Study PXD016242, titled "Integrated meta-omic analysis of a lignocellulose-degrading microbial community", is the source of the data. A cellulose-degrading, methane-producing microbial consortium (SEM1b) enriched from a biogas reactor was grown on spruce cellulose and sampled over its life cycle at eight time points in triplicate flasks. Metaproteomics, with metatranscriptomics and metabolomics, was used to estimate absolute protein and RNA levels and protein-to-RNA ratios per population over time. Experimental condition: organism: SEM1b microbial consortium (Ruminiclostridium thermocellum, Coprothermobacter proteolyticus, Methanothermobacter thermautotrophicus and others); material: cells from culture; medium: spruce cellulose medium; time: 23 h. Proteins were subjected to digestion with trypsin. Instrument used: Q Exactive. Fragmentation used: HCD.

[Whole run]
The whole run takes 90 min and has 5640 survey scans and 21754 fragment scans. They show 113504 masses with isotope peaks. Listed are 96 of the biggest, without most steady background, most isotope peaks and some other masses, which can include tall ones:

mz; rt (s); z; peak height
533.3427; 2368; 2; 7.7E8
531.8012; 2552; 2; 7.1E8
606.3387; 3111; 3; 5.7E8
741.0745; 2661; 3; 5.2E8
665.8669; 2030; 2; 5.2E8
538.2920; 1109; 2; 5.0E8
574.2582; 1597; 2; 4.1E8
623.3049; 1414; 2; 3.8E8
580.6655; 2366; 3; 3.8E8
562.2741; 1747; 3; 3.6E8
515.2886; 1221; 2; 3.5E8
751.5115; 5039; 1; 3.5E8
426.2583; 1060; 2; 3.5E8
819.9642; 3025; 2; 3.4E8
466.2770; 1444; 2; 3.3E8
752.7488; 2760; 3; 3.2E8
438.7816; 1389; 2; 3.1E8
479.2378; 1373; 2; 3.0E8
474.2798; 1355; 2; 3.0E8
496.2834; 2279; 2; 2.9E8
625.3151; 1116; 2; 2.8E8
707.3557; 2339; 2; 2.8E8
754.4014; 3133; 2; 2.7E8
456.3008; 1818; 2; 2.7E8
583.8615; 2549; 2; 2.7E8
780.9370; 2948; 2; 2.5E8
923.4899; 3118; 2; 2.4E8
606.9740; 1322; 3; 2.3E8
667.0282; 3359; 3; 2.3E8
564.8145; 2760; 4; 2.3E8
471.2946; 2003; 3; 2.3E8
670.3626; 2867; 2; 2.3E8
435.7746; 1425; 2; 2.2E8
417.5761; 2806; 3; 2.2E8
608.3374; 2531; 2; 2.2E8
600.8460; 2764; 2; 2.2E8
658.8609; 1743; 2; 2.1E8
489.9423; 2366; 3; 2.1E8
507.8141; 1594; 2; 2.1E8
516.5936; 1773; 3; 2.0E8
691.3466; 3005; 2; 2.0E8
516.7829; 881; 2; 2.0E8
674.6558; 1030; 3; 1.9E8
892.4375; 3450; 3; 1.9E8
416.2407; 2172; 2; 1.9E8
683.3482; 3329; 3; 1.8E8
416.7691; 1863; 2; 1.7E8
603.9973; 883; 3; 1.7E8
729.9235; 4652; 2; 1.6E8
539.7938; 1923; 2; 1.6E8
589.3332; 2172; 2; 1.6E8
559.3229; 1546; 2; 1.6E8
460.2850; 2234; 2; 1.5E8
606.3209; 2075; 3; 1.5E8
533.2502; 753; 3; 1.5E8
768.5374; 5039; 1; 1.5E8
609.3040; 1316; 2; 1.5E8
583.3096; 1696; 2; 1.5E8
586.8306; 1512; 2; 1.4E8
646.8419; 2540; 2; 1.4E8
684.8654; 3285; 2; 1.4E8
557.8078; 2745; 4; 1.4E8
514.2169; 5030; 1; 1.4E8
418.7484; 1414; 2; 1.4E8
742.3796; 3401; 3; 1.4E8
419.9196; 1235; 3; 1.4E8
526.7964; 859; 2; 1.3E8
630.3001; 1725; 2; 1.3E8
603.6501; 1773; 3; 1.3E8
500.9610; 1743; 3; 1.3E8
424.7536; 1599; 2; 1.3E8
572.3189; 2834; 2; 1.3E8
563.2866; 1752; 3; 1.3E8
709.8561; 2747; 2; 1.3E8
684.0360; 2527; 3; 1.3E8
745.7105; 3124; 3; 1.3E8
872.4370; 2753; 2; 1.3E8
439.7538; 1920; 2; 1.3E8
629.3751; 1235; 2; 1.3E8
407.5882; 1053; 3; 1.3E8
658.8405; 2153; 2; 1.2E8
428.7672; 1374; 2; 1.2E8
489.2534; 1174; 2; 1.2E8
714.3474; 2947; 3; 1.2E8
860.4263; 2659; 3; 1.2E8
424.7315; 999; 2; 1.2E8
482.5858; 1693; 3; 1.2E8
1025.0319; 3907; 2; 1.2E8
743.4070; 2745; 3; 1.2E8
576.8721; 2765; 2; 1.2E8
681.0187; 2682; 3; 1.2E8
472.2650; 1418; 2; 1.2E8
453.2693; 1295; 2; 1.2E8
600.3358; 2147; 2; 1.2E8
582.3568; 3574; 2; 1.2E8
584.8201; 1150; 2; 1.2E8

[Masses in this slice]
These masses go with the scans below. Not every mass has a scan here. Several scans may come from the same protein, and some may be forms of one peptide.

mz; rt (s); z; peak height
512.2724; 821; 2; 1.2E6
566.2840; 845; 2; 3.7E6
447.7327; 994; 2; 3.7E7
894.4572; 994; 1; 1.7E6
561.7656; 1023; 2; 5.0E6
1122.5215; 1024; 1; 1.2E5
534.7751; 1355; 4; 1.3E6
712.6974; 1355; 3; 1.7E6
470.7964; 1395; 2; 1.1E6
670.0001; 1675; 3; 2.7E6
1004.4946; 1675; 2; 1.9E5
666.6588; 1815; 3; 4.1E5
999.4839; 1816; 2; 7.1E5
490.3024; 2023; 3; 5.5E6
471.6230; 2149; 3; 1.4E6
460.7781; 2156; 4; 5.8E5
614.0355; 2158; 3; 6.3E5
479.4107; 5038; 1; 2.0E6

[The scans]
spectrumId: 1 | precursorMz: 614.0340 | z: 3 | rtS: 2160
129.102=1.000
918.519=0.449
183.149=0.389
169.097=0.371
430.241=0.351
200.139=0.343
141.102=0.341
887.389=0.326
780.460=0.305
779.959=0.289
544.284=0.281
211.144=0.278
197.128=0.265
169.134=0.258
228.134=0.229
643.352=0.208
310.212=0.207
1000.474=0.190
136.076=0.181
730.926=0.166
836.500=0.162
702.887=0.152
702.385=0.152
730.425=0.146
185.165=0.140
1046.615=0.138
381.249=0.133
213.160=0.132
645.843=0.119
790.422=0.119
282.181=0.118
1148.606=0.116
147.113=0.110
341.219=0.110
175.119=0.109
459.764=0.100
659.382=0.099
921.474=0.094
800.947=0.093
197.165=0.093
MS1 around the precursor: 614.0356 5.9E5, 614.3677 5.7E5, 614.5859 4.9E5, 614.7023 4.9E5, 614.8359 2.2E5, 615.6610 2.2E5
Sequence: APIVVNSIKPFVK[+57.0215]GWK
Reliability: doubtful
Labelled peaks: 147.113 y1 +K, 918.519 y7, 459.764 y7 2+, 1046.615 y8 +K, 730.425 y12 2+, 779.959 y13 2+ +V, 836.500 y14 2+ +I, 169.097 b2 +AP, 282.181 b3 +I, 381.249 b4 +V, 129.102 y1-H2O, 141.102 a2, 310.212 internal PIV, 730.926 y12 2+ isotope, 780.460 y13 2+ isotope

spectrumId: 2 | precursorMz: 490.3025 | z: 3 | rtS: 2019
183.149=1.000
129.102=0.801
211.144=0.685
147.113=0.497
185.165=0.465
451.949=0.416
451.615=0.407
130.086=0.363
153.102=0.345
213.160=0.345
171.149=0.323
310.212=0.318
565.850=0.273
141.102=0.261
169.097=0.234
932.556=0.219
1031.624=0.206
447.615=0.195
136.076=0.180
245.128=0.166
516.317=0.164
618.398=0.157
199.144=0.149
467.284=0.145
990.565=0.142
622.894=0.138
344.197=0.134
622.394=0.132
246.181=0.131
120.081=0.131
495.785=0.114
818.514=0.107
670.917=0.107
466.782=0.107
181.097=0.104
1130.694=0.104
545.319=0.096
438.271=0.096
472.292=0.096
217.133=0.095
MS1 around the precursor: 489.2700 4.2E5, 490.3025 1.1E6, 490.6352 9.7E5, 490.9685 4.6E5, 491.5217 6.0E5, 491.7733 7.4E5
Sequence: [+57.0215]-APIVVNSIKPFVK
Reliability: fairly confident
Labelled peaks: 147.113 y1 +K, 246.181 y2 +V, 618.398 y5 +KPF, 818.514 y7 +SI, 932.556 y8 +N, 466.782 y8 2+, 1031.624 y9 +V, 516.317 y9 2+, 1130.694 y10 +V, 565.850 y10 2+, 622.394 y11 2+ +I, 670.917 y12 2+ +P, 447.615 y12 3+, 438.271 b4, 129.102 y1-H2O, 130.086 y1-NH3, 472.292 y4-H2O, 310.212 internal PIV, 344.197 internal PFV, 120.081 F immonium, 622.894 y11 2+ isotope

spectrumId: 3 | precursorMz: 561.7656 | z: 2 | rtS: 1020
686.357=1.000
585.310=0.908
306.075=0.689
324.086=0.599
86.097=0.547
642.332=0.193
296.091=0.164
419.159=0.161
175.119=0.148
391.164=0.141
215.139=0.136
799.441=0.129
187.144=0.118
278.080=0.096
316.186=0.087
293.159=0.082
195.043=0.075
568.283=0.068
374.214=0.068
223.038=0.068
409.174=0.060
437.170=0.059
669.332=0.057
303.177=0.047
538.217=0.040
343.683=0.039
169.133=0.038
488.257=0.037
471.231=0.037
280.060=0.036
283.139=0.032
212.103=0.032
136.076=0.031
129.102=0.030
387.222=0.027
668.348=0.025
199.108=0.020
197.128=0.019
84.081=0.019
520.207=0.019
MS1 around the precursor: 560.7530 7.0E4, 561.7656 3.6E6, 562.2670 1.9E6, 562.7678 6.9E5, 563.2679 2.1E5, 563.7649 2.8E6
Sequence: C[+47.9847]ATITPNAQR
Reliability: fairly confident
Labelled peaks: 175.119 y1 +R, 303.177 y2 +Q, 374.214 y3 +A, 488.257 y4 +N, 585.310 y5 +P, 293.159 y5 2+, 686.357 y6 +T, 343.683 y6 2+, 799.441 y7 +I, 223.038 b2 +C[+47.9847]A, 324.086 b3 +T, 437.170 b4 +I, 538.217 b5 +T, 471.231 y4-NH3, 568.283 y5-NH3, 668.348 y6-H2O, 669.332 y6-NH3, 306.075 b3-H2O, 419.159 b4-H2O, 520.207 b5-H2O, 195.043 a2, 296.091 a3, 409.174 a4, 187.144 internal TI-CO, 197.128 internal TI-H2O, 199.108 internal TP, 212.103 internal PN, 215.139 internal TI, 283.139 internal PNA, 316.186 internal TIT, 387.222 internal ATIT, 86.097 L/I immonium

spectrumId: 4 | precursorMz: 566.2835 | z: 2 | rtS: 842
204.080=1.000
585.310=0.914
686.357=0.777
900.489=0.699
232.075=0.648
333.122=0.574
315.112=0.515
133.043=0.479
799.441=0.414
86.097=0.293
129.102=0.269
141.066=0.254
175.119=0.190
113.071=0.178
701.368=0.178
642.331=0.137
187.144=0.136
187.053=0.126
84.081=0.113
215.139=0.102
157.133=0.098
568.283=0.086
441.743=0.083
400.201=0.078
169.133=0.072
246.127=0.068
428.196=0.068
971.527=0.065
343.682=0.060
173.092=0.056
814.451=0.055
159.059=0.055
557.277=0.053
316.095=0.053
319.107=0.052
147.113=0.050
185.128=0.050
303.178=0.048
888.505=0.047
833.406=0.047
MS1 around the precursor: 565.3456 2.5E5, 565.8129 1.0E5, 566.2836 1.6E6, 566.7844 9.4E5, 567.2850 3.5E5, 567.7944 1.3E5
Relative to scan 3, this peptide measures about 9.04 Da heavier. Recurring here: scan 3's y1, y2, y5, y6, y6 2+ and y7. Moved by the same mass: scan 3's b2 to 232.075, b3 to 333.122.
Sequence: C[+57.0215]ATITPNAQR
Reliability: confident
Labelled peaks: 175.119 y1 +R, 303.178 y2 +Q, 585.310 y5 +PNA, 686.357 y6 +T, 343.682 y6 2+, 799.441 y7 +I, 900.489 y8 +T, 971.527 y9 +A, 232.075 b2 +C[+57.0215]A, 333.122 b3 +T, 568.283 y5-NH3, 441.743 y8-H2O 2+, 315.112 b3-H2O, 428.196 b4-H2O, 133.043 a1, 204.080 a2, 557.277 parent-H2O 2+, 173.092 internal AT, 187.144 internal TI-CO, 215.139 internal TI, 86.097 L/I immonium

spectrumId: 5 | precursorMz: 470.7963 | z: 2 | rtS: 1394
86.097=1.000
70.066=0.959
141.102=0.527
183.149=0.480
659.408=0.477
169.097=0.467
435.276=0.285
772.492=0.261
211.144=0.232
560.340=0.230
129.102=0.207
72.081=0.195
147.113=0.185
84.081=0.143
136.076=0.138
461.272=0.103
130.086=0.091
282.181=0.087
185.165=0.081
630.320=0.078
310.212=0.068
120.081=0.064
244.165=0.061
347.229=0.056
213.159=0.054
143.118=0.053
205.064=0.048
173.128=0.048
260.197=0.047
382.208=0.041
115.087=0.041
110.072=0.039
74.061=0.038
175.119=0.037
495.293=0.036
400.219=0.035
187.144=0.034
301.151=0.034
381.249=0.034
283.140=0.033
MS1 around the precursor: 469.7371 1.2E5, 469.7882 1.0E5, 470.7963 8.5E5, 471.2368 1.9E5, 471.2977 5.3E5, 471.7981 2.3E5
Sequence: APIVVNSIK
Reliability: confident
Labelled peaks: 147.113 y1 +K, 260.197 y2 +I, 347.229 y3 +S, 461.272 y4 +N, 560.340 y5 +V, 659.408 y6 +V, 772.492 y7 +I, 435.276 y8 2+ +P, 169.097 b2 +AP, 282.181 b3 +I, 381.249 b4 +V, 129.102 y1-H2O, 130.086 y1-NH3, 141.102 a2, 183.149 internal PI-CO, 185.165 internal IV-CO, 211.144 internal PI, 213.159 internal IV, 283.140 internal VNS-H2O, 301.151 internal VNS, 310.212 internal PIV, 400.219 internal VVNS, 70.066 P immonium, 72.081 V immonium, 84.081 K-NH3 immonium, 86.097 L/I immonium

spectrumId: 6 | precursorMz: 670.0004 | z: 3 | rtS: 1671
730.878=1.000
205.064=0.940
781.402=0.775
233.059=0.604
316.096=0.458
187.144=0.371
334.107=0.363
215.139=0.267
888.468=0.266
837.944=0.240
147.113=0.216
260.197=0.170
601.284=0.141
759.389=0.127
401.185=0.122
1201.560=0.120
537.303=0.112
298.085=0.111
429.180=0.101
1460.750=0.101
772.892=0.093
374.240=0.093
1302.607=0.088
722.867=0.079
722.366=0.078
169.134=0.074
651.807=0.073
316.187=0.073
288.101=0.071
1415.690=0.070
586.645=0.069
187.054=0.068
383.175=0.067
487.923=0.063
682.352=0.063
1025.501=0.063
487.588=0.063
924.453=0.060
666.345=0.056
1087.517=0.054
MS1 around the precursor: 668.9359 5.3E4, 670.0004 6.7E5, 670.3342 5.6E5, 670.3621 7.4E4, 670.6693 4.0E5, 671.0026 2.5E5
Sequence: C[+57.0215]ATITPNAQRVEEYNLK with an M+1 precursor
Reliability: fairly confident
Labelled peaks: 147.113 y1 +K, 260.197 y2 +L, 374.240 y3 +N, 537.303 y4 +Y, 666.345 y5 +E, 682.352 y11 2+, 1460.750 y12 +P, 730.878 y12 2+, 781.402 y13 2+ +T, 837.944 y14 2+ +I, 888.468 y15 2+ +T, 722.366 y12-NH3 2+, 772.892 y13-NH3 2+, 187.144 internal TI-CO, 215.139 internal TI, 316.187 internal TIT, 722.867 y12-NH3 2+ isotope

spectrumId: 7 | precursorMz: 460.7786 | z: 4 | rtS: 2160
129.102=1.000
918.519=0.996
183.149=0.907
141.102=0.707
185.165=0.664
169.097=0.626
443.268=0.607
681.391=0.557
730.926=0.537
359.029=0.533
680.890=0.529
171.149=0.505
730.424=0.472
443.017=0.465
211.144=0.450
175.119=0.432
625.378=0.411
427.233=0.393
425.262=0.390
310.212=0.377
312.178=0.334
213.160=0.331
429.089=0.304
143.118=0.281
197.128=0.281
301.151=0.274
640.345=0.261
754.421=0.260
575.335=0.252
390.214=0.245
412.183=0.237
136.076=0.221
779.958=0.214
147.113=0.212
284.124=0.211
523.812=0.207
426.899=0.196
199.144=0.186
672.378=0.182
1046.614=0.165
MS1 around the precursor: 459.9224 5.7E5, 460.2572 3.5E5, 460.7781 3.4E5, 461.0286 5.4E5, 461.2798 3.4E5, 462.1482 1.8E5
Sequence: APIVVNSIKPFVK[+57.0215]GWK
Reliability: leaning
Labelled peaks: 147.113 y1 +K, 390.214 y3 +GW, 575.335 y4 +K[+57.0215], 918.519 y7 +PFV, 1046.614 y8 +K, 523.812 y8 2+, 680.890 y11 2+ +NSI, 730.424 y12 2+ +V, 779.958 y13 2+ +V, 443.017 y15 4+ +PI, 169.097 b2 +AP, 681.391 b7, 129.102 y1-H2O, 672.378 y11-NH3 2+, 141.102 a2, 301.151 internal VNS, 310.212 internal PIV, 443.268 y15 4+ isotope, 730.926 y12 2+ isotope

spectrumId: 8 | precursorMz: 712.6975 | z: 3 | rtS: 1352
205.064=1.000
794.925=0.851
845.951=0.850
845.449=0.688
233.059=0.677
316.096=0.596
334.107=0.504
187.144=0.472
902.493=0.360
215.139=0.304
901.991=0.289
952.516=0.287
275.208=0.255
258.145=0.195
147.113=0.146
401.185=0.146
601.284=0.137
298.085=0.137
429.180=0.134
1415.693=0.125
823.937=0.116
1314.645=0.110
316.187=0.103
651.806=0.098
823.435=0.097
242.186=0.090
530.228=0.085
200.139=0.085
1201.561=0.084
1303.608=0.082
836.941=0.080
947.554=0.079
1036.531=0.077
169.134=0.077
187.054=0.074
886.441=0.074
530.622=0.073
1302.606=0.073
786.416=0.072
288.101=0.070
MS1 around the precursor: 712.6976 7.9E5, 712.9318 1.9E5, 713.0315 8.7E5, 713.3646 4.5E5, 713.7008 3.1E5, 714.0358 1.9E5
Sequence: C[+57.0215]ATITPNAQRVEEYNLKK with an M+1 precursor
Reliability: fairly confident
Labelled peaks: 147.113 y1 +K, 275.208 y2 +K, 794.925 y13 2+, 845.449 y14 2+ +T, 901.991 y15 2+ +I, 952.516 y16 2+ +T, 786.416 y13-NH3 2+, 836.941 y14-NH3 2+, 316.187 internal TIT, 845.951 y14 2+ isotope, 902.493 y15 2+ isotope

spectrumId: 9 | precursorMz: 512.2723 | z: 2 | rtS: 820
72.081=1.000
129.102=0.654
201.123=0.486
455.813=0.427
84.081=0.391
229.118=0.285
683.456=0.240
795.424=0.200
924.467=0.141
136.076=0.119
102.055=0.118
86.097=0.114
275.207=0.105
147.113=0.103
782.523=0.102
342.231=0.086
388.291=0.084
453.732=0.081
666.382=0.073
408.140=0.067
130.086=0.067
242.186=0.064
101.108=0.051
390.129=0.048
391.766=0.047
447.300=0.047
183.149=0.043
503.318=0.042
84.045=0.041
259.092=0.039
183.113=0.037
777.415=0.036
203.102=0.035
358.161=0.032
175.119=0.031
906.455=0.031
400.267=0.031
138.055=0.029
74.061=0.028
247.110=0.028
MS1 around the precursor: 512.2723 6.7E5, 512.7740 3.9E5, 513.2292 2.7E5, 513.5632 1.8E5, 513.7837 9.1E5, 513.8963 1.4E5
Sequence: VEEYN[+0.9840]LKK
Reliability: confident
Labelled peaks: 147.113 y1 +K, 275.207 y2 +K, 388.291 y3 +L, 503.318 y4 +N[+0.9840], 666.382 y5 +Y, 795.424 y6 +E, 924.467 y7 +E, 229.118 b2 +VE, 358.161 b3 +E, 129.102 y1-H2O, 130.086 y1-NH3, 777.415 y6-H2O, 906.455 y7-H2O, 453.732 y7-H2O 2+, 201.123 a2, 242.186 internal LK, 259.092 internal EE, 390.129 internal EYN[+0.9840]-H2O, 408.140 internal EYN[+0.9840], 72.081 V immonium, 84.045 E-H2O immonium, 84.081 K-NH3 immonium, 86.097 L/I immonium, 101.108 K immonium, 102.055 E immonium, 136.076 Y immonium

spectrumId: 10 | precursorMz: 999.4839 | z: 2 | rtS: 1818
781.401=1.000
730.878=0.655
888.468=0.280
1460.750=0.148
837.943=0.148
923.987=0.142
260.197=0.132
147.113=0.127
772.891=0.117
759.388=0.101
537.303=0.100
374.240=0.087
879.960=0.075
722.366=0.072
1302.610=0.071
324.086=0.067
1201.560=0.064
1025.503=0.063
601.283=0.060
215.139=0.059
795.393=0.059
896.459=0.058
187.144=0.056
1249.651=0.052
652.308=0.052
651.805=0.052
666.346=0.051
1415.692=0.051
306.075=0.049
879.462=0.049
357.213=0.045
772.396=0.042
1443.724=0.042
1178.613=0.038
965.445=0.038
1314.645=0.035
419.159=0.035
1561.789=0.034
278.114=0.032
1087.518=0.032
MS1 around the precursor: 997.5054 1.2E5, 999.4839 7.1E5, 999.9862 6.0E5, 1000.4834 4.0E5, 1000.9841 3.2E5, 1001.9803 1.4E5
Compared with scan 3, this peptide measures about 875.44 Da heavier. The peaks in common include that scan's b3. Moved by the same mass, divided by the ion's charge: that scan's y2 to 1178.613 (y9 here), y3 to 1249.651 (y10 here), y5 to 1460.750 (y12 here), y5 2+ to 730.878 (y12 2+ here), y6 to 1561.789 (y13 here).
Sequence: C[+47.9847]ATITPNAQRVEEYNLK
Reliability: fairly confident
Labelled peaks: 147.113 y1 +K, 260.197 y2 +L, 374.240 y3 +N, 537.303 y4 +Y, 666.346 y5 +E, 795.393 y6 +E, 1178.613 y9 +QRV, 1249.651 y10 +A, 1460.750 y12 +PN, 730.878 y12 2+, 1561.789 y13 +T, 781.401 y13 2+, 837.943 y14 2+ +I, 888.468 y15 2+ +T, 923.987 y16 2+ +A, 324.086 b3 +C[+47.9847]AT, 357.213 y3-NH3, 1443.724 y12-NH3, 722.366 y12-NH3 2+, 772.396 y13-H2O 2+, 772.891 y13-NH3 2+, 879.462 y15-H2O 2+, 879.960 y15-NH3 2+, 306.075 b3-H2O, 419.159 b4-H2O, 187.144 internal TI-CO, 215.139 internal TI, 278.114 internal YN

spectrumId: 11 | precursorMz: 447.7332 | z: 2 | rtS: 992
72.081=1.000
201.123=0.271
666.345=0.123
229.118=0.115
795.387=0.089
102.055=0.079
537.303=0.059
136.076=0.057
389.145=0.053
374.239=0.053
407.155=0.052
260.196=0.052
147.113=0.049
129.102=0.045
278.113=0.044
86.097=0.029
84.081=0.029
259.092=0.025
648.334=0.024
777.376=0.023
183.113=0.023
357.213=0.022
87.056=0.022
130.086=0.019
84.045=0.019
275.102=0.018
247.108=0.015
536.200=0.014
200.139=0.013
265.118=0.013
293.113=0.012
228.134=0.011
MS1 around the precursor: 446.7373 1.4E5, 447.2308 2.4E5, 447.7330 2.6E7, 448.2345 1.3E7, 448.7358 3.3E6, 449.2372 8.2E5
Compared with scan 9, this peptide measures about 129.08 Da lighter. Recurring here: that scan's b2 and y1. Moved by the same mass: that scan's y4 to 374.239 (y3 here), y5 to 537.303 (y4 here), y6 to 666.345 (y5 here), y7 to 795.387 (y6 here).
Sequence: VEEYNLK
Reliability: confident
Labelled peaks: 147.113 y1 +K, 260.196 y2 +L, 374.239 y3 +N, 537.303 y4 +Y, 666.345 y5 +E, 795.387 y6 +E, 229.118 b2 +VE, 129.102 y1-H2O, 130.086 y1-NH3, 357.213 y3-NH3, 648.334 y5-H2O, 777.376 y6-H2O, 201.123 a2, 200.139 internal NL-CO, 228.134 internal NL, 259.092 internal EE, 265.118 internal EY-CO, 275.102 internal EY-H2O, 278.113 internal YN, 293.113 internal EY, 389.145 internal EYN-H2O, 407.155 internal EYN, 536.200 internal EEYN, 72.081 V immonium, 84.045 E-H2O immonium, 84.081 K-NH3 immonium, 86.097 L/I immonium, 87.056 N immonium, 102.055 E immonium, 136.076 Y immonium

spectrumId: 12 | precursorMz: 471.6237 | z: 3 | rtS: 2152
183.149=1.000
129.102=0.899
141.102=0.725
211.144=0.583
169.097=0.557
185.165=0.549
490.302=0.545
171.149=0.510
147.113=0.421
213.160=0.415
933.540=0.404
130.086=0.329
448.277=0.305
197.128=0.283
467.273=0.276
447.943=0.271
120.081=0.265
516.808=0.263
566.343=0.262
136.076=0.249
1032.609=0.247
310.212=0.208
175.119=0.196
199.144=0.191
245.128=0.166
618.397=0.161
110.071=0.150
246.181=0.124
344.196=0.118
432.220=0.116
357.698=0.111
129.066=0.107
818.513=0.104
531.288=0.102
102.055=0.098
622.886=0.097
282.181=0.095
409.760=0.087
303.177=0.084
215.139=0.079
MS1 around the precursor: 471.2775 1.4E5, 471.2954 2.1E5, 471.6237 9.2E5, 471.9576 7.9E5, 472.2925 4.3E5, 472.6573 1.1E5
Relative to scan 2, this peptide measures about 56.04 Da lighter. Recurring here: that scan's y1, y2, y5 and y7.
Sequence: APIVVN[+0.9840]SIKPFVK
Reliability: confident
Labelled peaks: 147.113 y1 +K, 246.181 y2 +V, 197.128 y3 2+ +F, 490.302 y4 +P, 618.397 y5 +K, 818.513 y7 +SI, 409.760 y7 2+, 933.540 y8 +N[+0.9840], 467.273 y8 2+, 1032.609 y9 +V, 516.808 y9 2+, 566.343 y10 2+ +V, 622.886 y11 2+ +I, 447.943 y12 3+ +P, 169.097 b2 +AP, 282.181 b3 +I, 129.102 y1-H2O, 130.086 y1-NH3, 141.102 a2, 171.149 internal VV-CO, 183.149 internal PI-CO, 185.165 internal IV-CO, 199.144 internal VV, 211.144 internal PI, 213.160 internal IV, 245.128 internal PF, 310.212 internal PIV, 344.196 internal PFV, 120.081 F immonium, 448.277 y12 3+ isotope

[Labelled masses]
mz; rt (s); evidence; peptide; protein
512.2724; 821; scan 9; VEEYN[+0.9840]LKK; Isocitrate dehydrogenase [NADP] (A3DC45)
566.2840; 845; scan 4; C[+57.0215]ATITPNAQR; Isocitrate dehydrogenase [NADP] (A3DC45)
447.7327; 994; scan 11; VEEYNLK; Isocitrate dehydrogenase [NADP] (A3DC45)
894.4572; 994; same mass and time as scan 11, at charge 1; VEEYNLK; Isocitrate dehydrogenase [NADP] (A3DC45)
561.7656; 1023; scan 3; C[+47.9847]ATITPNAQR; Isocitrate dehydrogenase [NADP] (A3DC45)
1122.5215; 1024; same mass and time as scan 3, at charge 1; C[+47.9847]ATITPNAQR; Isocitrate dehydrogenase [NADP] (A3DC45)
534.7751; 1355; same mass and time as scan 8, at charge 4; C[+57.0215]ATITPNAQRVEEYNLKK with an M+1 precursor; Isocitrate dehydrogenase [NADP] (A3DC45)
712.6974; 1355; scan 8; C[+57.0215]ATITPNAQRVEEYNLKK with an M+1 precursor; Isocitrate dehydrogenase [NADP] (A3DC45)
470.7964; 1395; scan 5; APIVVNSIK; Isocitrate dehydrogenase [NADP] (A3DC45)
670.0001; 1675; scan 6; C[+57.0215]ATITPNAQRVEEYNLK with an M+1 precursor; Isocitrate dehydrogenase [NADP] (A3DC45)
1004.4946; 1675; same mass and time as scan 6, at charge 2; C[+57.0215]ATITPNAQRVEEYNLK with an M+1 precursor; Isocitrate dehydrogenase [NADP] (A3DC45)
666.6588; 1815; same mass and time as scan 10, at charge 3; C[+47.9847]ATITPNAQRVEEYNLK; Isocitrate dehydrogenase [NADP] (A3DC45)
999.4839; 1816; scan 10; C[+47.9847]ATITPNAQRVEEYNLK; Isocitrate dehydrogenase [NADP] (A3DC45)
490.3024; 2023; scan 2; [+57.0215]-APIVVNSIKPFVK; Isocitrate dehydrogenase [NADP] (A3DC45)
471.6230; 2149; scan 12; APIVVN[+0.9840]SIKPFVK; Isocitrate dehydrogenase [NADP] (A3DC45)
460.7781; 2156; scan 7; APIVVNSIKPFVK[+57.0215]GWK (uncertain); Isocitrate dehydrogenase [NADP] (A3DC45), if the peptide is right
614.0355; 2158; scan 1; APIVVNSIKPFVK[+57.0215]GWK (only a guess); Isocitrate dehydrogenase [NADP] (A3DC45), if the peptide is right
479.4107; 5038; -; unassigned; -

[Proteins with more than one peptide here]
- Scans 2, 3, 4, 5, 6, 8, 9, 10, 11 and 12: 7 peptides of Isocitrate dehydrogenase [NADP] (Cthe_0285, A3DC45, Acetivibrio thermocellus). These scans cover residues 73-90 and 110-122 of its 402 residues. Scans 1 and 7 may belong here too.